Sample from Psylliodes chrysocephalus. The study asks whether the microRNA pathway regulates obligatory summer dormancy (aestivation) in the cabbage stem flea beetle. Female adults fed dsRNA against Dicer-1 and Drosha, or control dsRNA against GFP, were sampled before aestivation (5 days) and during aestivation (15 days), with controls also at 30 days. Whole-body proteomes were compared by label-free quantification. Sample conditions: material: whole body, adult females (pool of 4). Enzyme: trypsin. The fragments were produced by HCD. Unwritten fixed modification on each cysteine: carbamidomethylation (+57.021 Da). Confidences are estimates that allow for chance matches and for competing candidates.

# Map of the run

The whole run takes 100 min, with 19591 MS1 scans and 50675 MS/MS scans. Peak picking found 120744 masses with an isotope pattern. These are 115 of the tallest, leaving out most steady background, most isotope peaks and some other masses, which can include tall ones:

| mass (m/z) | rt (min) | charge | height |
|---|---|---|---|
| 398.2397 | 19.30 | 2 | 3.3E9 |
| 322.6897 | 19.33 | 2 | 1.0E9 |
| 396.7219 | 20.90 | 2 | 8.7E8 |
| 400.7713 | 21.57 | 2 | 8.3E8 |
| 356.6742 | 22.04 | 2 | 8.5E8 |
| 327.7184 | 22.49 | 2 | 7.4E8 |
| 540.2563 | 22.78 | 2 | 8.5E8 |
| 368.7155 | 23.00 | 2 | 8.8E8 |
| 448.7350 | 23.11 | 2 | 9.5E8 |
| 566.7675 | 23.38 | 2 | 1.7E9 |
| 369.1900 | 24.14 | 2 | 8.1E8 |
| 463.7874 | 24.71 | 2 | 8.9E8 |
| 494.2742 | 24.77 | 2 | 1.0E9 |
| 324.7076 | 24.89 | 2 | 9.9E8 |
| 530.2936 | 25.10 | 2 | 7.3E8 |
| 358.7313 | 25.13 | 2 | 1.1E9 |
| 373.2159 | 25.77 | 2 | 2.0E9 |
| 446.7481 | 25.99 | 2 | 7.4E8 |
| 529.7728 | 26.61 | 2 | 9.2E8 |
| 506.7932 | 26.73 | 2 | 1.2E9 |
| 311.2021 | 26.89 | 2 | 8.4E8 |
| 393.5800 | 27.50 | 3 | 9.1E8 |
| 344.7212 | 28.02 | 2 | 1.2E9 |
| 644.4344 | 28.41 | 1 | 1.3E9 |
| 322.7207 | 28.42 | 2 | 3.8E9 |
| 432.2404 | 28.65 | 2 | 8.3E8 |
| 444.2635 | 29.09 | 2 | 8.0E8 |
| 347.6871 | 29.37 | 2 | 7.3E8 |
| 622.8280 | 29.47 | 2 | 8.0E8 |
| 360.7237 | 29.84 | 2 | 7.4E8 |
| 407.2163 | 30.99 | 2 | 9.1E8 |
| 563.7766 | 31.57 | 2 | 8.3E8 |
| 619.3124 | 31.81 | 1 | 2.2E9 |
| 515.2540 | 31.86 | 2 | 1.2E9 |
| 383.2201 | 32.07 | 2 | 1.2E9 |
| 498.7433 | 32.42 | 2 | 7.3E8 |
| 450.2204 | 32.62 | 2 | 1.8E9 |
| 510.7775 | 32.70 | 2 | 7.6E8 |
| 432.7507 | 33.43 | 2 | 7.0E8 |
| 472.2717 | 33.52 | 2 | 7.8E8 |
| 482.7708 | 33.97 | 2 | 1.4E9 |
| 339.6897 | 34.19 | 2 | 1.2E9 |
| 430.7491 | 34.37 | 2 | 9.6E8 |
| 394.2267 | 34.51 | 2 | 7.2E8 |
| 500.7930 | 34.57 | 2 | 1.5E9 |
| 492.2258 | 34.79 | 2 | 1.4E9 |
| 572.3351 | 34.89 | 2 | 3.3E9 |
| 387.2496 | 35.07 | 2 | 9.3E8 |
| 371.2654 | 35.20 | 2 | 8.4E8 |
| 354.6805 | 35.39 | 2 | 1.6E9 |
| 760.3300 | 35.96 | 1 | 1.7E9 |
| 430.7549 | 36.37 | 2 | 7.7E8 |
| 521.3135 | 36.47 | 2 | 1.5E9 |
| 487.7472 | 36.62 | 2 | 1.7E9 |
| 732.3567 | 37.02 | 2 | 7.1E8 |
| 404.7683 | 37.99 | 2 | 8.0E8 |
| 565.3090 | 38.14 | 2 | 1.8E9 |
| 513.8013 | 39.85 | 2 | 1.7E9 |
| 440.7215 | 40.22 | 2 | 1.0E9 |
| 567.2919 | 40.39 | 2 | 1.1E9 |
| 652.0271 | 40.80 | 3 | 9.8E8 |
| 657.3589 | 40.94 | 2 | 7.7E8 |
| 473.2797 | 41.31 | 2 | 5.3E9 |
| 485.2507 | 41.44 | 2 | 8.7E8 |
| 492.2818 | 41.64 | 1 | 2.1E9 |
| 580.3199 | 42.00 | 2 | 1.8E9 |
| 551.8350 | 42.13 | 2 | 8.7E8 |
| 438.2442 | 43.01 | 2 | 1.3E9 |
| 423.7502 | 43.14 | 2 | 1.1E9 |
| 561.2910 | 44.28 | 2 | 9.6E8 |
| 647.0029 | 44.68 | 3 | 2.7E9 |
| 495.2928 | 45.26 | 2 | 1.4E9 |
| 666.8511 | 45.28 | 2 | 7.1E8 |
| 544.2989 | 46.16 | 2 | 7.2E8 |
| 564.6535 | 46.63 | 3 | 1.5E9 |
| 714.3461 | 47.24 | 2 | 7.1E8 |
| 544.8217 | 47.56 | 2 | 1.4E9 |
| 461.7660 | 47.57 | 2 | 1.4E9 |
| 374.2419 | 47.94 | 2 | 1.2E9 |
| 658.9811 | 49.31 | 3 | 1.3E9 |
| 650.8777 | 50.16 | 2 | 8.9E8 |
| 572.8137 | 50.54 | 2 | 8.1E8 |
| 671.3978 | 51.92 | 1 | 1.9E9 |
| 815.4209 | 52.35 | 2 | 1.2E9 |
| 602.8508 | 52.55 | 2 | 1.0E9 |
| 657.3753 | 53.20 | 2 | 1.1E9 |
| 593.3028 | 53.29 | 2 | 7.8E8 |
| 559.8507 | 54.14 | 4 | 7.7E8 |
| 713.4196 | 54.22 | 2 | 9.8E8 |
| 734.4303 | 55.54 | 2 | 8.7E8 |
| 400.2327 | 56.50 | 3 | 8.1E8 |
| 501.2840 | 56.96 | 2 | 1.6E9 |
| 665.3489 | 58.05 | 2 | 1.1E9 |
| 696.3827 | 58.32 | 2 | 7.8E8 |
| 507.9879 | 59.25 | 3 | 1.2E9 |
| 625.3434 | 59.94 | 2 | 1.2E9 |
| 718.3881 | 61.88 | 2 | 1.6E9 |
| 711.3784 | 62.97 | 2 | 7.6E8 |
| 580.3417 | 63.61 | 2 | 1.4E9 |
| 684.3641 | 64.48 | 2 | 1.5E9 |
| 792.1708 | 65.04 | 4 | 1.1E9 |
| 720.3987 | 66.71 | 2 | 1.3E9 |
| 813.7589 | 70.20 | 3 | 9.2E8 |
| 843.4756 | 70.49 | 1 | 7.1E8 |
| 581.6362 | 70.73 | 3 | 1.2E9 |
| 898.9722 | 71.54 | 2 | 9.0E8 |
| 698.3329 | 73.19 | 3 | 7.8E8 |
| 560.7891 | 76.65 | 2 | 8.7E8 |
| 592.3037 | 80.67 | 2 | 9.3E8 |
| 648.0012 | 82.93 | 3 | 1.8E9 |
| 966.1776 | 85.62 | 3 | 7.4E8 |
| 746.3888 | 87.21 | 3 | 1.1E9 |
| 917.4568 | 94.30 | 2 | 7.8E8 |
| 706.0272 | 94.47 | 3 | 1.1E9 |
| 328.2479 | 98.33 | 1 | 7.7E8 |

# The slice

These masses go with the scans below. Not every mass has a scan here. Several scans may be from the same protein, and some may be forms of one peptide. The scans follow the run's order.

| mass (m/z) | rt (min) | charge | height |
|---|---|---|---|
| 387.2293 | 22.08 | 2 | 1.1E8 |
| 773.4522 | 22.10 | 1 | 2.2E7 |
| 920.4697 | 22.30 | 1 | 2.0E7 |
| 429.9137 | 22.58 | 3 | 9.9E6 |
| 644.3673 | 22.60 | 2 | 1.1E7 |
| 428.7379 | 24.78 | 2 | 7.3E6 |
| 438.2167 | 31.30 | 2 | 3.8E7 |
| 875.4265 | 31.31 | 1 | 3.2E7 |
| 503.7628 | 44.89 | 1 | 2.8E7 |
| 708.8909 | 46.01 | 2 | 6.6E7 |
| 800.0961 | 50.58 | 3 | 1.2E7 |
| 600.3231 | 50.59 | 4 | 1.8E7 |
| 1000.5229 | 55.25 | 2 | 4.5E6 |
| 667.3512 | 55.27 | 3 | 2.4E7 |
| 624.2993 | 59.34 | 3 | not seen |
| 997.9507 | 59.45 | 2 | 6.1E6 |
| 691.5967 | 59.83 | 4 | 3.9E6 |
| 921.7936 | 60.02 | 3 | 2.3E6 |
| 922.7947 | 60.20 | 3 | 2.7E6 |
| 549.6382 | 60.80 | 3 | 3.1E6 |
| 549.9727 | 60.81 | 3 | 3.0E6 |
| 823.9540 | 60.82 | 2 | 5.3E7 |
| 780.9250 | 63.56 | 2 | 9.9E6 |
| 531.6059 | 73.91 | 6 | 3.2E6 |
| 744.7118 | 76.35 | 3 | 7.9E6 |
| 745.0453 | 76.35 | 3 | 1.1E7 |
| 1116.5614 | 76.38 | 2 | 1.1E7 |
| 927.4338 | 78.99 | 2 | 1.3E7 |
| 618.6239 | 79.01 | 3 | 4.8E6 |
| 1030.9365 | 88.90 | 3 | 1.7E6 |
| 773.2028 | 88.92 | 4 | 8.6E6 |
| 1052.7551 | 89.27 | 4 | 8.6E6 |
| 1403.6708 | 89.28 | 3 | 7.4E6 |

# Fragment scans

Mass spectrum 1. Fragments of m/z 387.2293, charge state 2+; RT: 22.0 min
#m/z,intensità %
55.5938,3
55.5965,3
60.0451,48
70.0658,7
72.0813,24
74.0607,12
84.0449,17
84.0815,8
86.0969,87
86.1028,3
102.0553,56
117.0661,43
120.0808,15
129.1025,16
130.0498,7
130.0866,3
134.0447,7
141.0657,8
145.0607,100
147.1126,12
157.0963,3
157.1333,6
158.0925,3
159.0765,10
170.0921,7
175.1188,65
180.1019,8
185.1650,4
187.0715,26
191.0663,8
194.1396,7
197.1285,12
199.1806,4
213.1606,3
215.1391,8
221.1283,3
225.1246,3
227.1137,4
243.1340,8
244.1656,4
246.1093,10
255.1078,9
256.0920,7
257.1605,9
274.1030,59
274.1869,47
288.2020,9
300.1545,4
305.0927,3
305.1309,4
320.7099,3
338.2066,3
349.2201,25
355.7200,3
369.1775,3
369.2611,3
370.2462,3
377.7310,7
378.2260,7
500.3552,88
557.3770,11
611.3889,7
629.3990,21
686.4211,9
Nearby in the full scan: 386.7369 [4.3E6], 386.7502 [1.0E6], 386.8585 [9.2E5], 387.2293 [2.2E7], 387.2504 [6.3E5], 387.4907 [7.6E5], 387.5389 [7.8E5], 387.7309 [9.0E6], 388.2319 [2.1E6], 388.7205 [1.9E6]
Explained peaks: 145.0607 [b2] | 500.3552 [y4] | 86.0969 [immonium L/I] | 175.1188 [y1] | 274.1030 [b3] | 102.0553 [immonium E] | 60.0451 [a1] | 274.1869 [y2] | 117.0661 [a2] | 187.0715 [GE internal] | 72.0813 [immonium V] | 629.3990 [y5] | 84.0449 [immonium E-H2O] | 246.1093 [a3] | 159.0765 [GE-CO internal] | 257.1605 [y2-NH3] | 686.4211 [y6] | 243.1340 [EL internal] | 215.1391 [EL-CO internal] | 256.0920 [b3-H2O] | 378.2260 [precursor-H2O++] | 611.3889 [y5-H2O] | 300.1545 [GEL internal] | 185.1650 [LV-CO internal] | 225.1246 [EL-H2O internal] | 369.2611 [y3-H2O] | 369.1775 [b4-H2O] | 370.2462 [y3-NH3] | 158.0925 [y1-NH3] | 213.1606 [LV internal]
Top candidate: SGELLVR - 0.99

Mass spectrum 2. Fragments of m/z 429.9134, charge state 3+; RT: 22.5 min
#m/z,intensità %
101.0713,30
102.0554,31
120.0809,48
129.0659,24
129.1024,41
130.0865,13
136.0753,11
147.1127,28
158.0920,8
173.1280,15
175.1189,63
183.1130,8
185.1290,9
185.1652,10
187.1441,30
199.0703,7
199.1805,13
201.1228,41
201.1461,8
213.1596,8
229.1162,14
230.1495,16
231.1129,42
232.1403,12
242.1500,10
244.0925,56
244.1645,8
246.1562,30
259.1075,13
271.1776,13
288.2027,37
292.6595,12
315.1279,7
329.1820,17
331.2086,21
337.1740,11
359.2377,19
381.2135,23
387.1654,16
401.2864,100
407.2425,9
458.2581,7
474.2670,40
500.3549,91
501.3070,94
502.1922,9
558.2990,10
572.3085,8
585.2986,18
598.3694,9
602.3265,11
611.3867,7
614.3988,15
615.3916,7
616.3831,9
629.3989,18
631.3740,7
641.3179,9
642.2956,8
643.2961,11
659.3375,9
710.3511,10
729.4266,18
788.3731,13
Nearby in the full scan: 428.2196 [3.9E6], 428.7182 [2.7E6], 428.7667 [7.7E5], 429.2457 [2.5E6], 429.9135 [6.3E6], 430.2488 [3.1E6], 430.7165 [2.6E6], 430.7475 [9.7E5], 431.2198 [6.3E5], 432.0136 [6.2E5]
Explained peaks: 401.2864 [y3] | 500.3549 [y4] | 175.1189 [y1] | 288.2027 [y2] | 102.0554 [immonium E] | 629.3989 [y5] | 230.1495 [b2] | 271.1776 [y2-NH3] | 788.3731 [b7] | 659.3375 [b6] | 641.3179 [b6-H2O] | 572.3085 [b5] | 201.1461 [y3++] | 158.0920 [y1-NH3] | 611.3867 [y5-H2O] | 458.2581 [b4]
Top candidate: TKIDNSEVIIR - 0.99
Probable second peptide in the scan: GADIAVVGR/2 at m/z 429.24, with 129.0659 [b2] | 232.1403 [y2] | 244.0925 [b3] | 331.2086 [y3] | 614.3988 [y6] | 729.4266 [y7]

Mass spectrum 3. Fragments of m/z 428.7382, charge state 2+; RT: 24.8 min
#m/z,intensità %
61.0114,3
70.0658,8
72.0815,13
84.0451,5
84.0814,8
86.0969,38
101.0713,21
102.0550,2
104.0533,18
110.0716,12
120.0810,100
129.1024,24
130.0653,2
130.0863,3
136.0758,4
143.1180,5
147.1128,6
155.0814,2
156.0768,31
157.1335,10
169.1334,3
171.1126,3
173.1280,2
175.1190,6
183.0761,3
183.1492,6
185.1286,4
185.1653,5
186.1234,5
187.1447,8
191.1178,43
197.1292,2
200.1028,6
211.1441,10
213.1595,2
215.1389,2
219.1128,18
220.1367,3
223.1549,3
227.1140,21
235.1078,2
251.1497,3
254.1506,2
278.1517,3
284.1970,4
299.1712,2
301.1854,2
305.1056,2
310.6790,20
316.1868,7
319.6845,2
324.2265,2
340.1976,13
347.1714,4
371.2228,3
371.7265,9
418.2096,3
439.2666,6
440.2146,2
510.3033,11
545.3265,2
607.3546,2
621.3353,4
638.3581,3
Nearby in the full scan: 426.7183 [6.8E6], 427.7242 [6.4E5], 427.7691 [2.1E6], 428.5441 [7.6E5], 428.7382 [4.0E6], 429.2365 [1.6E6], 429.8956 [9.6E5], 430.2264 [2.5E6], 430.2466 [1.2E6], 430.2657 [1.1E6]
Explained peaks: 120.0810 [immonium F] | 191.1178 [a2] | 86.0969 [immonium L/I] | 156.0768 [y1] | 227.1140 [y2] | 101.0713 [immonium Q] | 219.1128 [b2] | 340.1976 [y3] | 72.0815 [immonium V] | 110.0716 [immonium H] | 510.3033 [y5] | 157.1335 [LA-CO internal] | 439.2666 [y4] | 200.1028 [AQ internal] | 84.0451 [immonium Q-NH3] | 143.1180 [AV-CO internal] | 185.1653 [VL-CO internal] | 347.1714 [b3] | 621.3353 [y6-NH3] | 284.1970 [AVL internal] | 185.1286 [LA internal] | 220.1367 [y4++] | 171.1126 [AV internal] | 638.3581 [y6] | 418.2096 [b4] | 213.1595 [VL internal] | 319.6845 [y6++] | 299.1712 [QAV internal]
Top candidate: FAQAVLAH - 0.99

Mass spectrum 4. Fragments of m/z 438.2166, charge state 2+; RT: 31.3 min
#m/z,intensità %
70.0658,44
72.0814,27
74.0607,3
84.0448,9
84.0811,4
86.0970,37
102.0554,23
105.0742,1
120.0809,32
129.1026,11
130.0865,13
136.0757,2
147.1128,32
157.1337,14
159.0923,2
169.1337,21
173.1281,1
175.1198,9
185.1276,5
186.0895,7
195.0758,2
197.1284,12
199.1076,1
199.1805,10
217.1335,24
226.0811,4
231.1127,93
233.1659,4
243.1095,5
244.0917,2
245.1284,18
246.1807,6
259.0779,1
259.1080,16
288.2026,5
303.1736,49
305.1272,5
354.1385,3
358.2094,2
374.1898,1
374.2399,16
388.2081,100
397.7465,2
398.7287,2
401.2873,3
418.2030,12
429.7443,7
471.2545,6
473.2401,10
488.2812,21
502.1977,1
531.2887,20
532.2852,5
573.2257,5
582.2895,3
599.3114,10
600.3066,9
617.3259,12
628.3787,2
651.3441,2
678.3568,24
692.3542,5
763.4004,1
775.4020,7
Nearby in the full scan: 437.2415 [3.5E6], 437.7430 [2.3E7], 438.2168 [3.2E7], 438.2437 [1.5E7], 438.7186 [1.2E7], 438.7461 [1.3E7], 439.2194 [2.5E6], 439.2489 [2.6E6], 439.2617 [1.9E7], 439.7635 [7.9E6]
Explained peaks: 231.1127 [a2] | 147.1128 [y1] | 120.0809 [immonium F] | 72.0814 [immonium V] | 102.0554 [immonium E] | 488.2812 [y5] | 374.2399 [y4] | 259.1080 [b2] | 130.0865 [y1-NH3] | 617.3259 [y6] | 129.1026 [y1-H2O] | 599.3114 [y6-H2O] | 84.0448 [a1] | 246.1807 [y2] | 471.2545 [y5-NH3] | 243.1095 [NAG internal] | 573.2257 [b5] | 84.0811 [immonium K-NH3] | 374.1898 [y7-NH3++] | 502.1977 [b4]
Top candidate: (pyro)-QFENAGVK - 0.99

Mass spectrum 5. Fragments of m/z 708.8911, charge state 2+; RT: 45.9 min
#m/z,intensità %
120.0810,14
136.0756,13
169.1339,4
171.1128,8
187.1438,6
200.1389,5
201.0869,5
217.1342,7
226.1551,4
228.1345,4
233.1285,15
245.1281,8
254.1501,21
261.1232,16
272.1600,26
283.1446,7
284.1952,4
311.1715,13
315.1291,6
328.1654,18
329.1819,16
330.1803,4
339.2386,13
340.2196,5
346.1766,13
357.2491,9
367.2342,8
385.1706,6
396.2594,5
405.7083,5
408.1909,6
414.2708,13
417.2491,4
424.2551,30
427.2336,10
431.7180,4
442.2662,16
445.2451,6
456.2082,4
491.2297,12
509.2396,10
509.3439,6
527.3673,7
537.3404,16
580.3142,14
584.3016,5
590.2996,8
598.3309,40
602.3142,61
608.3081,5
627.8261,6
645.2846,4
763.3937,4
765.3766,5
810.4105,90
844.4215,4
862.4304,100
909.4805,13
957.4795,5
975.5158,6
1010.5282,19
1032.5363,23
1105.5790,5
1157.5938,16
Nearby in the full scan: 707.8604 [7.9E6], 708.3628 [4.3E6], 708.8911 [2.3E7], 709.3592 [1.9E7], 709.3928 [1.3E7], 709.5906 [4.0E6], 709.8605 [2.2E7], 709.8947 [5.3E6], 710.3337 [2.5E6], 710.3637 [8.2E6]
Explained peaks: 862.4304 [y8] | 602.3142 [y6] | 424.2551 [b5-H2O] | 272.1600 [b3] | 1032.5363 [y10] | 254.1501 [b3-H2O] | 442.2662 [b5] | 537.3404 [b6-H2O] | 329.1819 [y3-H2O] | 136.0756 [immonium Y] | 414.2708 [a5] | 171.1128 [b2] | 367.2342 [b4-H2O] | 975.5158 [y9] | 385.1706 [PGTE internal] | 584.3016 [y6-H2O] | 200.1389 [y2-H2O] | 765.3766 [y7] | 201.0869 [EA internal] | 645.2846 [PYPGTE internal] | 284.1952 [IGI internal] | 431.7180 [y8++] | 844.4215 [y8-H2O] | 456.2082 [PGTEA internal]
Top candidate: IGTIGIPYPGTEAK - 0.99
Probable second peptide in the scan: YPFTVPDAPSAPR/2 at m/z 709.36, with 261.1232 [b2] | 408.1909 [b3] | 509.2396 [b4] | 598.3309 [y6] | 608.3081 [b5] | 810.4105 [y8] | 909.4805 [y9] | 1010.5282 [y10] | 1157.5938 [y11]

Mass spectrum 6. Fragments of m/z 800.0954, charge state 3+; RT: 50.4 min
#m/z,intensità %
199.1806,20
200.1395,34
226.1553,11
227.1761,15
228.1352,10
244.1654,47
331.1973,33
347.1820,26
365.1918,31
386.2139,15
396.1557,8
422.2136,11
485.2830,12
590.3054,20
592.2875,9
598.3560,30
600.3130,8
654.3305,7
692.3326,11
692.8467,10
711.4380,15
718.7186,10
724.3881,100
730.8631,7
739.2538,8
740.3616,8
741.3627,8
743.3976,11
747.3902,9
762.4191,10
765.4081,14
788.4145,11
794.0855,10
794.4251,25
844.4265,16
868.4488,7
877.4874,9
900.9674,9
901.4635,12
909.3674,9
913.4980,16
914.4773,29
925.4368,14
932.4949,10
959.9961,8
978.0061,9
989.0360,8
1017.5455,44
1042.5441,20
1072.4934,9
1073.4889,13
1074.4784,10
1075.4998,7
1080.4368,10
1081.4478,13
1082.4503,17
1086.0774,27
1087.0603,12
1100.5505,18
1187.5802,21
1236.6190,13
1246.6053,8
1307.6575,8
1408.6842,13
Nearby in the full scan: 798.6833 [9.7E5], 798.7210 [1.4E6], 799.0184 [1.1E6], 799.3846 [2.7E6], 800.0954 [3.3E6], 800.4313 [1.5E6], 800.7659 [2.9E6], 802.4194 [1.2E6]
Explained peaks: 724.3881 [y21+++] | 244.1654 [y2] | 1017.5455 [y20++] | 200.1395 [a2] | 331.1973 [y3] | 365.1918 [b3] | 598.3560 [y6] | 1086.0774 [y21++] | 347.1820 [b3-H2O] | 794.4251 [precursor-NH3+++] | 199.1806 [LL-CO internal] | 1042.5441 [y10] | 590.3054 [y11++] | 913.4980 [y9] | 844.4265 [b16++] | 711.4380 [y7] | 227.1761 [LL internal] | 1236.6190 [y12] | 901.4635 [b17++ M+1] | 743.3976 [b14++] | 422.2136 [b4] | 226.1553 [y2-H2O] | 794.0855 [precursor-H2O+++] | 228.1352 [b2] | 932.4949 [y18++] | 978.0061 [b19++] | 900.9674 [b17++] | 877.4874 [b8] | 1307.6575 [y13] | 989.0360 [y19++] | 654.3305 [y13++]
Top candidate: NIHGLQTLLTAGHESDLPGISPK - 0.99

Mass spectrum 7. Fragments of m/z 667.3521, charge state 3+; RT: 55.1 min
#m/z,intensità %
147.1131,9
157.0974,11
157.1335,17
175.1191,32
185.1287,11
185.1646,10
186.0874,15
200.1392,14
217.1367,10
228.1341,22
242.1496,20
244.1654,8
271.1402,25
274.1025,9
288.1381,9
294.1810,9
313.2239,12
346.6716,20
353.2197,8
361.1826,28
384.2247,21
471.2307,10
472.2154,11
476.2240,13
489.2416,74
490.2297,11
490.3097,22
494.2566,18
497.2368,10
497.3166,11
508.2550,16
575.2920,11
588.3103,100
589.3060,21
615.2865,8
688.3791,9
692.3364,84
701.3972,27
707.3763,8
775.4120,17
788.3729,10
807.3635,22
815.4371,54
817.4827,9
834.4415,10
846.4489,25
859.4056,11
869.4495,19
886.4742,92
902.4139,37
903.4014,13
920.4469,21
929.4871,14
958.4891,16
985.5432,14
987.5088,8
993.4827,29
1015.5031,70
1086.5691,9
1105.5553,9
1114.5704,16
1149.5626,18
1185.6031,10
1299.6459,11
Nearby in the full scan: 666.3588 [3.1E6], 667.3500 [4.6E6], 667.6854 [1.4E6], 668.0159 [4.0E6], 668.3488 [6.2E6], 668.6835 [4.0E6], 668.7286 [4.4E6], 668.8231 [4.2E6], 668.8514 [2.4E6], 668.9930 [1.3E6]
Explained peaks: 588.3103 [y5] | 886.4742 [y8] | 489.2416 [y4] | 1015.5031 [b9] | 815.4371 [y7] | 902.4139 [b8] | 175.1191 [y1] | 361.1826 [y3] | 701.3972 [y6] | 228.1341 [NL internal] | 869.4495 [y8-NH3] | 1114.5704 [b10] | 508.2550 [b9++] | 186.0874 [AN internal] | 985.5432 [y9] | 200.1392 [NL-CO internal] | 1299.6459 [b12] | 472.2154 [y4-NH3] | 157.0974 [b2] | 471.2307 [y4-H2O] | 788.3729 [b7] | 1185.6031 [b11] | 288.1381 [b3] | 987.5088 [a9]
Top candidate: GVMLSHYNLVANLVQGER - 0.99

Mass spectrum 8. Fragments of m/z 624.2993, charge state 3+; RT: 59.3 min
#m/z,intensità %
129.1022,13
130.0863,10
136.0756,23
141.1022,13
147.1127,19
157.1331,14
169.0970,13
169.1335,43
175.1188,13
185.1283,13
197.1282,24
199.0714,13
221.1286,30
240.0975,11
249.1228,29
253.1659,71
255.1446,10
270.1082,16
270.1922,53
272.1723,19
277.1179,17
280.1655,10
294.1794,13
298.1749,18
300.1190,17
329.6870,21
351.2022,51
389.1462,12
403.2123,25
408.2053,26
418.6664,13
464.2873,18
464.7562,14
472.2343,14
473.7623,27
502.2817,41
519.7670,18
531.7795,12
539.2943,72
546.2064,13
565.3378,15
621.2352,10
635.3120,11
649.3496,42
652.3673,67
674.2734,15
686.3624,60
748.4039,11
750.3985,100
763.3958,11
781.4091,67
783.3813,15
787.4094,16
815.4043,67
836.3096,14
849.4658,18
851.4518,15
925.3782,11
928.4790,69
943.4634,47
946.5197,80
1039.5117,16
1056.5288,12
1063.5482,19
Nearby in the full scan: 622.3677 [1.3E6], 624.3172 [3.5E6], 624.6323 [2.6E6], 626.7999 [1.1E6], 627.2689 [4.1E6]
Explained peaks: 750.3985 [y6] | 946.5197 [y8] | 649.3496 [y5] | 502.2817 [y4] | 473.7623 [y8++] | 403.2123 [y3] | 136.0756 [immonium Y] | 272.1723 [y2] | 849.4658 [y7] | 298.1749 [PVT internal] | 464.7562 [y8-H2O++] | 175.1188 [y1] | 389.1462 [b4-NH3] | 925.3782 [b9] | 280.1655 [PVT-H2O internal] | 621.2352 [b6-NH3] | 255.1446 [y2-NH3]
Top candidate: QGYGMTESAPVTFVMPR - 0.99

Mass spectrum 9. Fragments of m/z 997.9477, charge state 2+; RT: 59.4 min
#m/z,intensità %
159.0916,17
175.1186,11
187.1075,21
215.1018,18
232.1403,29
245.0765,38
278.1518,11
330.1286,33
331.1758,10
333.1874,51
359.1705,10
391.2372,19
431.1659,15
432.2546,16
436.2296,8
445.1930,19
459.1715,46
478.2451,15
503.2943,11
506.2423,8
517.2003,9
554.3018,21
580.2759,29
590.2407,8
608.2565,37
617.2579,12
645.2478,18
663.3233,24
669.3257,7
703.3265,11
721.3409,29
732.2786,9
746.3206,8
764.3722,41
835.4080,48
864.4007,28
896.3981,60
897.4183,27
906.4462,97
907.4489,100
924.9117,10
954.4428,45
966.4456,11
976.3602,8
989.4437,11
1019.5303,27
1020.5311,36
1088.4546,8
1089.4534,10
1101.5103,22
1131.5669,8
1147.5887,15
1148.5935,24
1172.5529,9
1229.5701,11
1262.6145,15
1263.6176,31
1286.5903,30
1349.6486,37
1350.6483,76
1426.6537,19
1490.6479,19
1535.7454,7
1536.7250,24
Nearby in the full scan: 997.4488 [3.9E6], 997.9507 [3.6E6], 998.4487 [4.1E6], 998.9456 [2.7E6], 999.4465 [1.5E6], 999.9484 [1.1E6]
Explained peaks: 907.4489 [y9 M+1] | 906.4462 [y9] | 1350.6483 [y13 M+1] | 333.1874 [y3] | 835.4080 [y8] | 459.1715 [b4] | 764.3722 [y7] | 1349.6486 [y13] | 1020.5311 [y10 M+1] | 330.1286 [b3] | 1263.6176 [y12 M+1] | 232.1403 [y2] | 1019.5303 [y10] | 663.3233 [y6] | 1148.5935 [y11 M+1] | 187.1075 [a2] | 645.2478 [b5] | 215.1018 [b2] | 159.0916 [immonium W] | 432.2546 [y4] | 1147.5887 [y11] | 1262.6145 [y12] | 617.2579 [a5] | 503.2943 [y5] | 175.1186 [y1] | 1089.4534 [b9 M+1] | 732.2786 [b6] | 517.2003 [WSDQ internal] | 1088.4546 [b9]
Top candidate: DVDEWSDQIAATCAVTGR via the M+1 peak - 0.99

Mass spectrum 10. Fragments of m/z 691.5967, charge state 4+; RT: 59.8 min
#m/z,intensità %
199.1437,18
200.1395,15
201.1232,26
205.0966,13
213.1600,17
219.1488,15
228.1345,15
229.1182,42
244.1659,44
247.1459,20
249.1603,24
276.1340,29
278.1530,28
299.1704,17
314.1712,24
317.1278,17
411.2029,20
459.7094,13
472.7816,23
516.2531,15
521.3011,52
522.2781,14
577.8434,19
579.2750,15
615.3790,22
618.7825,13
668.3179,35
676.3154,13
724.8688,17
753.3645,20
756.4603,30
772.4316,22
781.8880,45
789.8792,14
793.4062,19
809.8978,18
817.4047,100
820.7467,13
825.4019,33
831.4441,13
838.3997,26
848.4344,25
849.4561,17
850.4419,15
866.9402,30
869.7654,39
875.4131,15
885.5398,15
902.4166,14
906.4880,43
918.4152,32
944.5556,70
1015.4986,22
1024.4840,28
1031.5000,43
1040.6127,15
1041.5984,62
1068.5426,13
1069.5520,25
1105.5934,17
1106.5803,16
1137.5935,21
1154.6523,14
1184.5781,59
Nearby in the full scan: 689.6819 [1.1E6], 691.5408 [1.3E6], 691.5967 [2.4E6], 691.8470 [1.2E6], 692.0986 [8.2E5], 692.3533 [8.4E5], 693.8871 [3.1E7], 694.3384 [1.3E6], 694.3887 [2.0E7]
Explained peaks: 817.4047 [y14++] | 1184.5781 [b11-NH3] | 781.8880 [y13++] | 1031.5000 [b9] | 869.7654 [y22+++] | 668.3179 [y11++] | 918.4152 [b8] | 866.9402 [y15++] | 276.1340 [a3] | 278.1530 [y2] | 848.4344 [b16-NH3++] | 299.1704 [ANL internal] | 724.8688 [y12++] | 516.2531 [b9++] | 522.2781 [y4] | 820.7467 [y21+++] | 459.7094 [b8++] | 618.7825 [y10++]
Top candidate: GVM(ox)LSHYNLVANLVQGEREDLMMK - 0.98

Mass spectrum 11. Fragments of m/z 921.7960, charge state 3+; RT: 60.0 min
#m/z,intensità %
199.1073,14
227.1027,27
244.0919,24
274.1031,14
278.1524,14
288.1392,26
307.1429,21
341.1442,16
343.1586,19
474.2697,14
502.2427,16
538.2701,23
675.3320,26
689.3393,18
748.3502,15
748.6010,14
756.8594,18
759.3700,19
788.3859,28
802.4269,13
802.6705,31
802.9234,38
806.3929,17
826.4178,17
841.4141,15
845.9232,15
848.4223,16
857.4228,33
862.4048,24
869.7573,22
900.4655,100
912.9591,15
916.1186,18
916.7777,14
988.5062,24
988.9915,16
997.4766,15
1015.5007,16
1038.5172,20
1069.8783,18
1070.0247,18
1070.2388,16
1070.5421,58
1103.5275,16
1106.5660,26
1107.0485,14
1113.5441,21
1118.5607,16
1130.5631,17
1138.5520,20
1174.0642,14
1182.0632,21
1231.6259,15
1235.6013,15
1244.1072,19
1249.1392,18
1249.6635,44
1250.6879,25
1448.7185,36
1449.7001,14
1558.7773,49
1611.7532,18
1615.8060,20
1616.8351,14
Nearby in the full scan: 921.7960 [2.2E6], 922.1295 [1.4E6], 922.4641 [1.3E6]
Relative to scan 7, this peptide measures about 763.33 Da heavier. The peaks in common include that scan's b3, b7 and b9.
Explained peaks: 788.3859 [b7] | 288.1392 [b3] | 988.5062 [y17++] | 538.2701 [y4] | 869.7573 [y22+++] | 1113.5441 [b20++] | 1182.0632 [y20++] | 1138.5520 [y19++] | 916.1186 [precursor-NH3+++] | 1070.0247 [y18++] | 1015.5007 [b9] | 997.4766 [b9-H2O] | 474.2697 [y4-CH4SO] | 278.1524 [y2]
Top candidate: GVMLSHYNLVANLVQGEREDLM(ox)MK - 0.80; or GVMLSHYNLVANLVQGEREDLMM(ox)K - 0.10
Positional isomers that this scan does not fully resolve.

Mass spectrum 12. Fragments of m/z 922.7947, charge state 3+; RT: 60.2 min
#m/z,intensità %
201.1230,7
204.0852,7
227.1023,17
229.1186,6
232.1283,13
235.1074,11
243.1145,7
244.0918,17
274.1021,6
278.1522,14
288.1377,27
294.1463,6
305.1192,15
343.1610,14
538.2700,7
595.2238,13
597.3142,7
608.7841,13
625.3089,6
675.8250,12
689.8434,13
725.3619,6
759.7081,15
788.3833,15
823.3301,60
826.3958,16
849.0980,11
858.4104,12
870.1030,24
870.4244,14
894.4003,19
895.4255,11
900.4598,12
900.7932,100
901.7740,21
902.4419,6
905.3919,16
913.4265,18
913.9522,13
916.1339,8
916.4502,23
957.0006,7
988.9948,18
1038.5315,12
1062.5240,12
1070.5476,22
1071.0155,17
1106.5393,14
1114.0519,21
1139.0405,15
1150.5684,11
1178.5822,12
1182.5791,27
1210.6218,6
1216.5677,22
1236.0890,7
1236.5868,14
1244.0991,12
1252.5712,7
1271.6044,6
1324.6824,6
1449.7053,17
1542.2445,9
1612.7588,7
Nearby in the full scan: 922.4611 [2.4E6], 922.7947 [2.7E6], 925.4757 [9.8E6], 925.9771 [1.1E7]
Explained peaks: 1182.5791 [y20++] | 288.1377 [b3] | 916.4502 [precursor-NH3+++] | 1114.0519 [b20++] | 988.9948 [y17++] | 1139.0405 [y19++] | 788.3833 [b7] | 278.1522 [y2] | 913.9522 [b17++] | 1244.0991 [b22++] | 1150.5684 [y20-CH4SO++] | 916.1339 [precursor-H2O+++] | 1252.5712 [y10] | 597.3142 [a6] | 538.2700 [y4] | 625.3089 [b6]
Top candidate: GVMLSHYNLVAN(deam)LVQGEREDLM(ox)MK via the M+2 peak - 0.45; or GVMLSHYN(deam)LVANLVQGEREDLM(ox)MK via the M+2 peak - 0.20

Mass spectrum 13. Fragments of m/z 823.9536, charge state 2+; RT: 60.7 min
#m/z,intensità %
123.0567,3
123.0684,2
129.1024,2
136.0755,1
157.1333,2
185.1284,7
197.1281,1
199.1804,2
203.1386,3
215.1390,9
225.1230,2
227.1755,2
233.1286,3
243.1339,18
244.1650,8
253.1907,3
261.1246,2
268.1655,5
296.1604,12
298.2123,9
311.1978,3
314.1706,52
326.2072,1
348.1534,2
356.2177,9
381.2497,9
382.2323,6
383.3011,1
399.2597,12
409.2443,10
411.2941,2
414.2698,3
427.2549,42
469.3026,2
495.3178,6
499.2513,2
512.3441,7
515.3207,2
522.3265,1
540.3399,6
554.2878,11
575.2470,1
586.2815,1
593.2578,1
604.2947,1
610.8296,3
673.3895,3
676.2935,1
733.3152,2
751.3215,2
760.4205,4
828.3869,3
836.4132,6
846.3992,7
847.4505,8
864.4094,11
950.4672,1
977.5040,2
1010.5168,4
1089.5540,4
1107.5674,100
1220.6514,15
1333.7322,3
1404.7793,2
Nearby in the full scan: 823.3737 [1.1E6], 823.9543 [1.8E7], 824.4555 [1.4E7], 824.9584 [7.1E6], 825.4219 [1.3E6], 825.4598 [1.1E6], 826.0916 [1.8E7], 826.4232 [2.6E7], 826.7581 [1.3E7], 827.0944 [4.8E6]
Explained peaks: 1107.5674 [y11] | 314.1706 [b3] | 427.2549 [b4] | 243.1339 [b2] | 1220.6514 [y12] | 399.2597 [a4] | 296.1604 [b3-H2O] | 554.2878 [y11++] | 409.2443 [b4-H2O] | 215.1390 [a2] | 298.2123 [LAL internal] | 244.1650 [y2] | 847.4505 [y9] | 185.1284 [LA internal] | 512.3441 [a5] | 540.3399 [b5] | 268.1655 [GLP internal] | 1010.5168 [y10] | 1089.5540 [y11-H2O] | 760.4205 [y8] | 610.8296 [y12++] | 1333.7322 [y13] | 414.2698 [y4] | 673.3895 [y7] | 233.1286 [PY-CO internal] | 227.1755 [LL internal] | 411.2941 [LALL internal] | 225.1230 [b2-H2O] | 129.1024 [y1-H2O] | 157.1333 [LA-CO internal] | 1404.7793 [y14] | 199.1804 [LL-CO internal] | 348.1534 [PYS internal] | 515.3207 [y5] | 261.1246 [PY internal] | 593.2578 [PYSSGT internal] | 136.0755 [immonium Y] | 522.3265 [b5-H2O]
Top candidate: ELALLPYSSGTTGLPK - 0.99

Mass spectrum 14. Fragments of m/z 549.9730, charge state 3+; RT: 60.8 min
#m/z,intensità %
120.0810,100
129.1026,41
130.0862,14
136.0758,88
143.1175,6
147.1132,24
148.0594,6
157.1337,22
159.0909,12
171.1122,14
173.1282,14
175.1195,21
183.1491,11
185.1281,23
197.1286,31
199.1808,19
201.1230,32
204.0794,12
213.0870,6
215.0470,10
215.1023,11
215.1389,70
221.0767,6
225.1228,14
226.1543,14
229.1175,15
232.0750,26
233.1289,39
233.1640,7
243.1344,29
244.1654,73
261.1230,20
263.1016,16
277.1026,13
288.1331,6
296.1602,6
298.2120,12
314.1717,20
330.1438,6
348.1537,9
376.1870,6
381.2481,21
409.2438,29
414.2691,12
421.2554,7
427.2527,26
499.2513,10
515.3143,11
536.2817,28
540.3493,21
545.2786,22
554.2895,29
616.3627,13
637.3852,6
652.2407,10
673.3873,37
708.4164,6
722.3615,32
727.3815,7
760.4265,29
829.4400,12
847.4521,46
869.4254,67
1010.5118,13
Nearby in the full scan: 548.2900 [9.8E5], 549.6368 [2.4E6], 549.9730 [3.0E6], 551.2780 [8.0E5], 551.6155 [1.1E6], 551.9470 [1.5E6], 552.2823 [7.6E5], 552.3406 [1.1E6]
Explained peaks: 136.0758 [immonium Y] | 244.1654 [y2] | 215.1389 [a2] | 847.4521 [y9] | 129.1026 [y1-H2O] | 233.1289 [PY-CO internal] | 673.3873 [y7] | 409.2438 [b4-H2O] | 554.2895 [y11++] | 243.1344 [b2] | 760.4265 [y8] | 427.2527 [b4] | 147.1132 [y1] | 185.1281 [LA internal] | 157.1337 [LA-CO internal] | 545.2786 [y11-H2O++] | 540.3493 [b5] | 261.1230 [PY internal] | 314.1717 [b3] | 130.0862 [y1-NH3] | 226.1543 [y2-H2O] | 225.1228 [b2-H2O] | 171.1122 [GL internal] | 616.3627 [y6] | 1010.5118 [y10] | 298.2120 [LAL internal] | 414.2691 [y4] | 829.4400 [y9-H2O] | 515.3143 [y5] | 348.1537 [PYS internal] | 637.3852 [b6] | 143.1175 [GL-CO internal] | 296.1602 [b3-H2O] | 330.1438 [PYS-H2O internal]
Top candidate: ELALLPYSSGTTGLPK via the M+1 peak - 0.99

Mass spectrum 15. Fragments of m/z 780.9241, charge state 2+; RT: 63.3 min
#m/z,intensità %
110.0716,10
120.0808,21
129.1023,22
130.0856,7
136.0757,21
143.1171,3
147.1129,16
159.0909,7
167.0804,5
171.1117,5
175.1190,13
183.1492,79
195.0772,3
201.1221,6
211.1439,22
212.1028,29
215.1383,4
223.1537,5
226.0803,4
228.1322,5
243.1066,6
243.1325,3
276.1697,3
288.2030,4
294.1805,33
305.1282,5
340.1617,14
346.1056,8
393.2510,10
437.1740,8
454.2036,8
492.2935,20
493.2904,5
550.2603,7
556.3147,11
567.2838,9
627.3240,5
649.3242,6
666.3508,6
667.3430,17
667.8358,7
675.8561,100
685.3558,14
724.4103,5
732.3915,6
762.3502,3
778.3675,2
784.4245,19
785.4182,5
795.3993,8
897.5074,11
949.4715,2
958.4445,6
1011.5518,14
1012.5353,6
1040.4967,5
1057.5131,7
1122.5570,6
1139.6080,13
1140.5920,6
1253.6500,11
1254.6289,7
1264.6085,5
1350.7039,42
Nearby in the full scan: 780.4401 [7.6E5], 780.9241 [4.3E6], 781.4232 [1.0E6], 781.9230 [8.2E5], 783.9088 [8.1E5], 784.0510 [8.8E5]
Explained peaks: 675.8561 [y11++] | 183.1492 [a2] | 1350.7039 [y11] | 294.1805 [y2] | 212.1028 [PN internal] | 211.1439 [b2] | 129.1023 [y1-H2O] | 120.0808 [immonium F] | 136.0757 [immonium Y] | 784.4245 [y6] | 667.3430 [y5-H2O] | 147.1129 [y1] | 685.3558 [y5] | 1011.5518 [y8] | 340.1617 [PNQ internal] | 1139.6080 [y9] | 1253.6500 [y10] | 556.3147 [y4] | 897.5074 [y7] | 393.2510 [y3] | 567.2838 [PNQNL internal] | 454.2036 [PNQN internal] | 130.0856 [y1-NH3] | 243.1066 [NQ internal] | 732.3915 [y12++] | 627.3240 [y10++] | 228.1322 [NL internal] | 276.1697 [y2-H2O]
Top candidate: PIPNQNLVEYVFK - 0.99

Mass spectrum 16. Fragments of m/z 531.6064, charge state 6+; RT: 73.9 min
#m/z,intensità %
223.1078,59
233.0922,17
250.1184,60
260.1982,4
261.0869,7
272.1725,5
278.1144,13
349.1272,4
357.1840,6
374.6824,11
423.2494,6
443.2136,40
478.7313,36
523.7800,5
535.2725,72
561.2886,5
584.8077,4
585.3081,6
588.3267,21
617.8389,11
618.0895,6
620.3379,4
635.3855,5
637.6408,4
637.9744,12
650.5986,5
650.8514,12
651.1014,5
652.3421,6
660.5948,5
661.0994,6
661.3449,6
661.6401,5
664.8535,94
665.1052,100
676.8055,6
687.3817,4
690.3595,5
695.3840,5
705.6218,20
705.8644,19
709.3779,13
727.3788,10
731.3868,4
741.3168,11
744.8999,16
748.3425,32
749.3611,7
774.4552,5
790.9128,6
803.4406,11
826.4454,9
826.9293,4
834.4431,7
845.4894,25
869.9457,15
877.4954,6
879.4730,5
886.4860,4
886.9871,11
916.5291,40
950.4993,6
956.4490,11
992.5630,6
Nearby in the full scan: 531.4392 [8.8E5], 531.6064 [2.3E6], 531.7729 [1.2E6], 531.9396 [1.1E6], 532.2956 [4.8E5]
Explained peaks: 535.2725 [y9++] | 250.1184 [a2] | 443.2136 [y7++] | 478.7313 [y8++] | 588.3267 [y5] | 278.1144 [b2] | 374.6824 [y6++] | 956.4490 [y8] | 261.0869 [b2-NH3] | 652.3421 [y17+++] | 585.3081 [y10++ M+1] | 357.1840 [y9+++] | 272.1725 [y2] | 584.8077 [y10++]
Top candidate: NYSYGMLRMLVNRFAQAVLAHCGMKPR via the M+1 peak - 0.85

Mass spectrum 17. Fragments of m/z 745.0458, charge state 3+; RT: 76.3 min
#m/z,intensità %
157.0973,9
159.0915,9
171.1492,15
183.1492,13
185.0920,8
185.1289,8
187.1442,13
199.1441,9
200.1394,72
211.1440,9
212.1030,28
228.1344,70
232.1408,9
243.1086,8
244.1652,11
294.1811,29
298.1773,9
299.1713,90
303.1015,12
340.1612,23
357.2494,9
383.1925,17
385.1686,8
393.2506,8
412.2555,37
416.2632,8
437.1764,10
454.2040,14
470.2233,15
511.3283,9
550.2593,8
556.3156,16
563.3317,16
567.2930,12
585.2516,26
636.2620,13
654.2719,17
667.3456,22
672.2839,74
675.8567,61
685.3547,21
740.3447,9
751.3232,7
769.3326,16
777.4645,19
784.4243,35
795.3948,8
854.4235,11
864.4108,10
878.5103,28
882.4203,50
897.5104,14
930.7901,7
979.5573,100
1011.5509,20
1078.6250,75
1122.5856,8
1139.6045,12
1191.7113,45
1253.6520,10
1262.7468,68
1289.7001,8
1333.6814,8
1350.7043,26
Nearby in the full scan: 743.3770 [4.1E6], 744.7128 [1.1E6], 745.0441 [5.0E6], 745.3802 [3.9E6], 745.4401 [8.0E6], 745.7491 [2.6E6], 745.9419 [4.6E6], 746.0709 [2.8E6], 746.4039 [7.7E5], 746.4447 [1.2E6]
Explained peaks: 672.2839 [b7] | 675.8567 [y11++] | 882.4203 [b9] | 784.4243 [y6] | 294.1811 [y2] | 1350.7043 [y11] | 585.2516 [PLGDSD internal] | 340.1612 [PNQ internal] | 667.3456 [y5-H2O] | 685.3547 [y5] | 1011.5509 [y8] | 654.2719 [b7-H2O] | 383.1925 [PLGD internal] | 556.3156 [y4] | 769.3326 [b8] | 470.2233 [b5] | 897.5104 [y7] | 454.2040 [PNQN internal] | 1139.6045 [y9] | 854.4235 [a9] | 864.4108 [b9-H2O] | 1253.6520 [y10] | 298.1773 [b3] | 157.0973 [a2] | 393.2506 [y3] | 1333.6814 [y11-NH3] | 185.0920 [b2] | 1122.5856 [y9-NH3] | 751.3232 [b8-H2O]
Top candidate: SPLGDSDPIPNQNLVEYVFK via the M+1 peak - 0.99

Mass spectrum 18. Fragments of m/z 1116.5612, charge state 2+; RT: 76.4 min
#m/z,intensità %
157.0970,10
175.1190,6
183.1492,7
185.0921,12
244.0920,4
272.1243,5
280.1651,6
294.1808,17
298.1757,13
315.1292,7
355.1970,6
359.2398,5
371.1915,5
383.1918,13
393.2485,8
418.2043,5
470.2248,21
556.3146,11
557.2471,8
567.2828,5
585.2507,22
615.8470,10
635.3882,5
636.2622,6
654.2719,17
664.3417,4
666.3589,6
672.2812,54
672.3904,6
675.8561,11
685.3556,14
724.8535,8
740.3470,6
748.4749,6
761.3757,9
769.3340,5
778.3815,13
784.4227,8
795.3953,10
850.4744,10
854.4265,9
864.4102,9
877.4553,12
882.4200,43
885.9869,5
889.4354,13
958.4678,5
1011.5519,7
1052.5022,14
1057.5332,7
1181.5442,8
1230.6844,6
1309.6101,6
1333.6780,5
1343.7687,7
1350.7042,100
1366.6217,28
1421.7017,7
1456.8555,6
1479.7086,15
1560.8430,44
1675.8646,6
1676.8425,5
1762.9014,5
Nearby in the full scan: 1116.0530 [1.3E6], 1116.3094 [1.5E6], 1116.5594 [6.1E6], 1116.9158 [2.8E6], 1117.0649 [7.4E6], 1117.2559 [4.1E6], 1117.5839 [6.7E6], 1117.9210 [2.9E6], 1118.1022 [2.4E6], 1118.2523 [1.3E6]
Compared with scan 15, the neutral mass is about 671.27 Da heavier. The peaks in common include that scan's y2, y3, y4, y5, y6, y8, y11 and y11++. Moved by the same mass: scan 15's b2 to 882.4200 (b9 here).
Explained peaks: 1350.7042 [y11] | 672.2812 [b7] | 1560.8430 [y13] | 882.4200 [b9] | 585.2507 [PLGDSD internal] | 470.2248 [b5] | 294.1808 [y2] | 654.2719 [b7-H2O] | 685.3556 [y5] | 298.1757 [b3] | 383.1918 [PLGD internal] | 185.0921 [b2] | 675.8561 [y11++] | 556.3146 [y4] | 157.0970 [a2] | 864.4102 [b9-H2O] | 854.4265 [a9] | 784.4227 [y6] | 393.2485 [y3] | 1011.5519 [y8] | 280.1651 [b3-H2O] | 1675.8646 [y14] | 666.3589 [PNQNLV internal] | 355.1970 [b4] | 1333.6780 [y11-NH3] | 1762.9014 [y15] | 769.3340 [b8] | 664.3417 [PIPNQN internal]
Top candidate: SPLGDSDPIPNQNLVEYVFK - 0.99

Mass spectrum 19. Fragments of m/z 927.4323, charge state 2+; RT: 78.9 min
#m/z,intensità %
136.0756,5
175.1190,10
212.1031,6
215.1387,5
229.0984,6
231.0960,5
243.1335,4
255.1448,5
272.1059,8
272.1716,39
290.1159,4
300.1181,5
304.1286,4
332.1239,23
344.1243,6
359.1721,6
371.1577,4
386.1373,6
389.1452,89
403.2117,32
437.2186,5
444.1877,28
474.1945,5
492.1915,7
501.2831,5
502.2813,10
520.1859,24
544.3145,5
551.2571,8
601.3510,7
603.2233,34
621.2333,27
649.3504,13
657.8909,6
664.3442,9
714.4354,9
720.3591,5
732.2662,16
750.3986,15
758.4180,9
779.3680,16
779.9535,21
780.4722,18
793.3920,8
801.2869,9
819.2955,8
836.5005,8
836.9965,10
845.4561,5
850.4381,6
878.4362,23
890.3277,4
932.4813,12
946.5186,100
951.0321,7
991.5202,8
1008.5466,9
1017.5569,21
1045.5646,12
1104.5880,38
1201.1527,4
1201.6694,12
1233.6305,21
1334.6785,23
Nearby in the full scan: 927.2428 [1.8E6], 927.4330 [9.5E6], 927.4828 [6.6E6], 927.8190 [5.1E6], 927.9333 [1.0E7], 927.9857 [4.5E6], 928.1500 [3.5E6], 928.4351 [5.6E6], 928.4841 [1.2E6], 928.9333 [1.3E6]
Against scan 8, the neutral mass is about 17.03 Da lighter. Shared peaks include scan 8's y1, y2, y3, y4, y5, y6 and y8.
Explained peaks: 946.5186 [y8] | 389.1452 [b4] | 272.1716 [y2] | 1104.5880 [y10] | 603.2233 [b6-H2O] | 403.2117 [y3] | 621.2333 [b6] | 520.1859 [b5] | 1334.6785 [y12] | 332.1239 [b3] | 1017.5569 [y9] | 1233.6305 [y11] | 732.2662 [b7-H2O] | 750.3986 [y6] | 649.3504 [y5] | 502.2813 [y4] | 175.1190 [y1] | 272.1059 [GMT-H2O internal] | 819.2955 [b8-H2O] | 492.1915 [a5] | 229.0984 [MP internal] | 136.0756 [immonium Y] | 544.3145 [PVTFV internal] | 231.0960 [TE internal] | 255.1448 [y2-NH3] | 304.1286 [a3] | 890.3277 [b9-H2O] | 290.1159 [GMT internal]
Top candidate: (pyro)-QGYGMTESAPVTFVMPR - 0.99

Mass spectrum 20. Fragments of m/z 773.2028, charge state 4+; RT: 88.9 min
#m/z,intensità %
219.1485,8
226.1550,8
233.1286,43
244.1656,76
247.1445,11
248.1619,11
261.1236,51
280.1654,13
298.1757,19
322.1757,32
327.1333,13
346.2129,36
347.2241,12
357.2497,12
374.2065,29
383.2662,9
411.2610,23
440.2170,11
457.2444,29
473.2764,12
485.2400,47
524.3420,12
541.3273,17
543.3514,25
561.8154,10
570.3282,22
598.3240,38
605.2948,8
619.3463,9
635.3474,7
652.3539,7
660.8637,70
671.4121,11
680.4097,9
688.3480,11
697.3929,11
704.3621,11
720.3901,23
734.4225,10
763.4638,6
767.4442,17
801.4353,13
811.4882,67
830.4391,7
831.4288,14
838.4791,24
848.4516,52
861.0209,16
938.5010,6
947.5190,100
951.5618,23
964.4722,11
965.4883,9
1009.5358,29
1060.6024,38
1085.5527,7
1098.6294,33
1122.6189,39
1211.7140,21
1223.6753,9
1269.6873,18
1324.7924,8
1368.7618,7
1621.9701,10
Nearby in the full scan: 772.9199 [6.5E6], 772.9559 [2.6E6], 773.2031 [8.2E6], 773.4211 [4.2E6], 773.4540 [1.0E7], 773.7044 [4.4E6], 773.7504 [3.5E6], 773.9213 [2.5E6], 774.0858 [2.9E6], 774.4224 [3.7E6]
Explained peaks: 244.1656 [a3] | 811.4882 [y15++] | 1122.6189 [b10] | 346.2129 [FVV internal] | 1098.6294 [y10] | 1009.5358 [b9] | 543.3514 [y5] | 838.4791 [y8] | 951.5618 [y9] | 411.2610 [PSLL internal] | 1211.7140 [y11] | 298.1757 [PSL internal] | 1269.6873 [b11] | 767.4442 [y7] | 541.3273 [y15+++] | 861.0209 [y16++] | 280.1654 [y8+++] | 524.3420 [PSLLL internal] | 671.4121 [PSLLLF internal] | 248.1619 [y2] | 1621.9701 [y15] | 561.8154 [b10++] | 734.4225 [b13++] | 680.4097 [y6] | 1324.7924 [y12] | 1368.7618 [b12] | 635.3474 [b11++]
Top candidate: ALSTYKPTFLFVVPSLLLFLASHPVVTK via the M+1 peak - 0.99

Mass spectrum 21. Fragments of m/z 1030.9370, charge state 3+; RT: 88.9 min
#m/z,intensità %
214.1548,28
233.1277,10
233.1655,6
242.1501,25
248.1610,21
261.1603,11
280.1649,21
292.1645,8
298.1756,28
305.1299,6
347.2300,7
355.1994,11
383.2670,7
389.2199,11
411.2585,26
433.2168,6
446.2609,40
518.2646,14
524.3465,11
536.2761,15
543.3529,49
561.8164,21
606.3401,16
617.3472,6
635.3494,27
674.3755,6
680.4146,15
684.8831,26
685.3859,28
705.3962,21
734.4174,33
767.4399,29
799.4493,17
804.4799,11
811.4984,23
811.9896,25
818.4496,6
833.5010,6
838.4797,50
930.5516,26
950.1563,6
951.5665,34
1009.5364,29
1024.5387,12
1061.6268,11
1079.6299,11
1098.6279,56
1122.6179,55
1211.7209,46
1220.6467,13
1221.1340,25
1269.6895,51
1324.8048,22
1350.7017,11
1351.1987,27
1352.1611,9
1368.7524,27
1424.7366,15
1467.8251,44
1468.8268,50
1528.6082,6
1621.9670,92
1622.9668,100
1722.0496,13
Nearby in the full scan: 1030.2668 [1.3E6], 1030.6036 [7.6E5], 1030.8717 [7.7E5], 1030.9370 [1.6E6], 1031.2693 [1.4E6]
Explained peaks: 1622.9668 [y15 M+1] | 1621.9670 [y15] | 1098.6279 [y10] | 1122.6179 [b10] | 1269.6895 [b11] | 1468.8268 [b13 M+1] | 838.4797 [y8] | 543.3529 [y5] | 1211.7209 [y11] | 1467.8251 [b13] | 951.5665 [y9] | 734.4174 [b13++] | 767.4399 [y7] | 1009.5364 [b9] | 298.1756 [PSL internal] | 685.3859 [b12++ M+1] | 1368.7524 [b12] | 635.3494 [b11++] | 930.5516 [b17-H2O++] | 684.8831 [b12++] | 411.2585 [PSLL internal] | 811.4984 [y15++] | 1324.8048 [y12] | 280.1649 [PSL-H2O internal] | 248.1610 [y2] | 705.3962 [PTFLFV internal] | 561.8164 [b10++] | 536.2761 [b5] | 680.4146 [y6] | 518.2646 [b5-H2O] | 524.3465 [PSLLL internal] | 355.1994 [b4-H2O] | 261.1603 [FL internal] | 389.2199 [YKP internal] | 292.1645 [YK internal] | 347.2300 [y3] | 233.1655 [FL-CO internal]
Top candidate: ALSTYKPTFLFVVPSLLLFLASHPVVTK via the M+2 peak - 0.99

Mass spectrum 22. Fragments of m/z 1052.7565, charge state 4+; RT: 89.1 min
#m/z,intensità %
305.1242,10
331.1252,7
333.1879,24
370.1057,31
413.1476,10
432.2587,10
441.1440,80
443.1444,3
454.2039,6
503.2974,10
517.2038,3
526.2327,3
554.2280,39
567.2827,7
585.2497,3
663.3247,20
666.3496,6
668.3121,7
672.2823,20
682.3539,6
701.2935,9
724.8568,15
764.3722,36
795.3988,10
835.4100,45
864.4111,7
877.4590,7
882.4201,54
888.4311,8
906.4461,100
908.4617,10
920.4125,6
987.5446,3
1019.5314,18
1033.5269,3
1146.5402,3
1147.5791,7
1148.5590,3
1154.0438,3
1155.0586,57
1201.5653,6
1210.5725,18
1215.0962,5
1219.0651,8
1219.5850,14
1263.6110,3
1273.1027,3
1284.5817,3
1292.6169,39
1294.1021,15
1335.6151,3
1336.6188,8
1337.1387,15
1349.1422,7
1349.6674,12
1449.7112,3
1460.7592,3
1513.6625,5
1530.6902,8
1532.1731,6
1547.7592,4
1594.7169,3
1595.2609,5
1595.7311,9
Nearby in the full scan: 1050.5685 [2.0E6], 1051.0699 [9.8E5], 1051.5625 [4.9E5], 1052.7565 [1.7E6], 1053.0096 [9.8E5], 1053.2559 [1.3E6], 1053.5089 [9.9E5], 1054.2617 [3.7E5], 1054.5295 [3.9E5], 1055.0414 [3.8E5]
Explained peaks: 906.4461 [y9] | 882.4201 [b9] | 835.4100 [y8] | 764.3722 [y7] | 333.1879 [y3] | 663.3247 [y6] | 672.2823 [b7] | 1019.5314 [y10] | 503.2974 [y5] | 432.2587 [y4] | 1336.6188 [b13 M+1] | 888.4311 [y9-H2O] | 864.4111 [b9-H2O] | 331.1252 [SDQ internal] | 1147.5791 [y11] | 454.2039 [PNQN internal] | 1547.7592 [b15] | 517.2038 [WSDQ internal] | 1335.6151 [b13] | 585.2497 [PLGDSD internal] | 1263.6110 [b23-NH3++]
Top candidate: SPLGDSDPIPNQNLVEYVFKDVDEWSDQIAATCAVTGR via the M+1 peak - 0.90

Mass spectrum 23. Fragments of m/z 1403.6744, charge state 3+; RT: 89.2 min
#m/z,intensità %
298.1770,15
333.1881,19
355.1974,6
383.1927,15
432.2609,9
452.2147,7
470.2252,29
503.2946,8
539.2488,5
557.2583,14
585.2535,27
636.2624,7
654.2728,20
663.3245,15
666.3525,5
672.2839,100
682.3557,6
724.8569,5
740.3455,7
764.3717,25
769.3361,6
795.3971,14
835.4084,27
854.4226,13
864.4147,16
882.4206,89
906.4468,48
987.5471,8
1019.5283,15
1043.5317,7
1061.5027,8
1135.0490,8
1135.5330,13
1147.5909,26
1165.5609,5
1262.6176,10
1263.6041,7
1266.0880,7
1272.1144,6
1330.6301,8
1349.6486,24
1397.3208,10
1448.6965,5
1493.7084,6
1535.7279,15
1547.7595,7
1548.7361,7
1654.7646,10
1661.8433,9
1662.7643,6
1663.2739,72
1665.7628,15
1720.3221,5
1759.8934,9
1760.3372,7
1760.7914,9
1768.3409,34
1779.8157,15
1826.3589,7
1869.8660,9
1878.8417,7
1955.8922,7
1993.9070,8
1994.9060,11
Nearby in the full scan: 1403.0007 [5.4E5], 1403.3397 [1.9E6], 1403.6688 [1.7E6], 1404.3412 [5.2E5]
Explained peaks: 672.2839 [b7] | 882.4206 [b9] | 1663.2739 [y29++] | 906.4468 [y9] | 1768.3409 [y31++] | 470.2252 [b5] | 835.4084 [y8] | 585.2535 [PLGDSD internal] | 1147.5909 [y11] | 764.3717 [y7] | 1349.6486 [y13] | 654.2728 [b7-H2O] | 333.1881 [y3] | 864.4147 [b9-H2O] | 1019.5283 [y10] | 663.3245 [y6] | 298.1770 [b3] | 1535.7279 [y14] | 383.1927 [PLGD internal] | 1779.8157 [y16] | 557.2583 [b6] | 854.4226 [a9] | 1994.9060 [y18 M+1] | 1262.6176 [y12] | 1397.3208 [precursor-NH3+++] | 1654.7646 [y29-NH3++] | 432.2609 [y4] | 1993.9070 [y18] | 1330.6301 [y23++] | 1061.5027 [y19++] | 1135.0490 [y20++] | 503.2946 [y5] | 1263.6041 [b23-NH3++] | 1547.7595 [b15] | 1878.8417 [y17] | 1266.0880 [y22++] | 452.2147 [b5-H2O] | 1548.7361 [y27-H2O++] | 355.1974 [b4] | 769.3361 [b8] | 1272.1144 [b23++] | 1493.7084 [y26++] | 539.2488 [b6-H2O] | 1448.6965 [b14] | 666.3525 [PNQNLV internal]
Top candidate: SPLGDSDPIPNQNLVEYVFKDVDEWSDQIAATCAVTGR via the M+2 peak - 0.99

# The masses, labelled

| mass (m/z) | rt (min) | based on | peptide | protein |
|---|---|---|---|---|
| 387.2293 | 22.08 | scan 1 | SGELLVR | Luciferin 4-monooxygenase (A0A9P0CUF8) |
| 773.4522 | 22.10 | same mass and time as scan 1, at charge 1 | SGELLVR | Luciferin 4-monooxygenase (A0A9P0CUF8) |
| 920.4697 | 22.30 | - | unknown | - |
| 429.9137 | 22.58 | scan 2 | TKIDNSEVIIR | Luciferin 4-monooxygenase (A0A9P0CUF8) |
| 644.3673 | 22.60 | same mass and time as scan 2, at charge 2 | TKIDNSEVIIR | Luciferin 4-monooxygenase (A0A9P0CUF8) |
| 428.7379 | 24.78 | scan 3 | FAQAVLAH | Luciferin 4-monooxygenase (A0A9P0CUF8) |
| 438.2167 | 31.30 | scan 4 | (pyro)-QFENAGVK | Luciferin 4-monooxygenase (A0A9P0CUF8) |
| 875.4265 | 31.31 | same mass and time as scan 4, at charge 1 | (pyro)-QFENAGVK | Luciferin 4-monooxygenase (A0A9P0CUF8) |
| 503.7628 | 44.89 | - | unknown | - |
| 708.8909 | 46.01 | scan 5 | IGTIGIPYPGTEAK | Luciferin 4-monooxygenase (A0A9P0CUF8) |
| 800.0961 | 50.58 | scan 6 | NIHGLQTLLTAGHESDLPGISPK | Luciferin 4-monooxygenase (A0A9P0CUF8) |
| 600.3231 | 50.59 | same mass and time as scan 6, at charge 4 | NIHGLQTLLTAGHESDLPGISPK | Luciferin 4-monooxygenase (A0A9P0CUF8) |
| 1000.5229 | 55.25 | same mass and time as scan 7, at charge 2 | GVMLSHYNLVANLVQGER | Luciferin 4-monooxygenase (A0A9P0CUF8) |
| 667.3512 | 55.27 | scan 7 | GVMLSHYNLVANLVQGER | Luciferin 4-monooxygenase (A0A9P0CUF8) |
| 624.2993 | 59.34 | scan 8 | QGYGMTESAPVTFVMPR | Luciferin 4-monooxygenase (A0A9P0CUF8) |
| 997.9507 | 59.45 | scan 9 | DVDEWSDQIAATCAVTGR via the M+1 peak | Luciferin 4-monooxygenase (A0A9P0CUF8) |
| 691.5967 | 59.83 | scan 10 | GVM(ox)LSHYNLVANLVQGEREDLMMK | Luciferin 4-monooxygenase (A0A9P0CUF8) |
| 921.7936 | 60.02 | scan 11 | GVMLSHYNLVANLVQGEREDLM(ox)MK (site uncertain) | Luciferin 4-monooxygenase (A0A9P0CUF8) |
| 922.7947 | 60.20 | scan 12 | GVMLSHYNLVAN(deam)LVQGEREDLM(ox)MK via the M+2 peak (only a guess) | Luciferin 4-monooxygenase (A0A9P0CUF8), if the peptide is right |
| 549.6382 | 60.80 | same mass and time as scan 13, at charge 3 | ELALLPYSSGTTGLPK | Luciferin 4-monooxygenase (A0A9P0CUF8) |
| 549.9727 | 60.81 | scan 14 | ELALLPYSSGTTGLPK via the M+1 peak | Luciferin 4-monooxygenase (A0A9P0CUF8) |
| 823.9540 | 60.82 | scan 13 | ELALLPYSSGTTGLPK | Luciferin 4-monooxygenase (A0A9P0CUF8) |
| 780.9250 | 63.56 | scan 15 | PIPNQNLVEYVFK | Luciferin 4-monooxygenase (A0A9P0CUF8) |
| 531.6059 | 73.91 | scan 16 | NYSYGMLRMLVNRFAQAVLAHCGMKPR via the M+1 peak | Luciferin 4-monooxygenase (A0A9P0CUF8) |
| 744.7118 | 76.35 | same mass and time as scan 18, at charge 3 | SPLGDSDPIPNQNLVEYVFK | Luciferin 4-monooxygenase (A0A9P0CUF8) |
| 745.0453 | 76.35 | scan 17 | SPLGDSDPIPNQNLVEYVFK via the M+1 peak | Luciferin 4-monooxygenase (A0A9P0CUF8) |
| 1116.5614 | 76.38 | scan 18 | SPLGDSDPIPNQNLVEYVFK | Luciferin 4-monooxygenase (A0A9P0CUF8) |
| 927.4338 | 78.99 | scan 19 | (pyro)-QGYGMTESAPVTFVMPR | Luciferin 4-monooxygenase (A0A9P0CUF8) |
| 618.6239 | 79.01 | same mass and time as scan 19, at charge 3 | (pyro)-QGYGMTESAPVTFVMPR | Luciferin 4-monooxygenase (A0A9P0CUF8) |
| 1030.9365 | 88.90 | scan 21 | ALSTYKPTFLFVVPSLLLFLASHPVVTK via the M+2 peak | Luciferin 4-monooxygenase (A0A9P0CUF8) |
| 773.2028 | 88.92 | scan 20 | ALSTYKPTFLFVVPSLLLFLASHPVVTK via the M+1 peak | Luciferin 4-monooxygenase (A0A9P0CUF8) |
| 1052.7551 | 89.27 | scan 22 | SPLGDSDPIPNQNLVEYVFKDVDEWSDQIAATCAVTGR via the M+1 peak | Luciferin 4-monooxygenase (A0A9P0CUF8) |
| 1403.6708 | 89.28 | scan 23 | SPLGDSDPIPNQNLVEYVFKDVDEWSDQIAATCAVTGR via the M+2 peak | Luciferin 4-monooxygenase (A0A9P0CUF8) |

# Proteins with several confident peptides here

- Scans 1, 2, 3, 4, 5, 6, 7, 8, 9, 10, 11, 13, 14, 15, 16, 17, 18, 19, 20, 21, 22 and 23: 16 peptides of Luciferin 4-monooxygenase (PSYICH_LOCUS7509, A0A9P0CUF8). These scans cover residues 68-132, 174-181, 218-280, 330-357, 383-410, 417-430 and 445-451 of its 597 residues. Scan 12 may belong here too.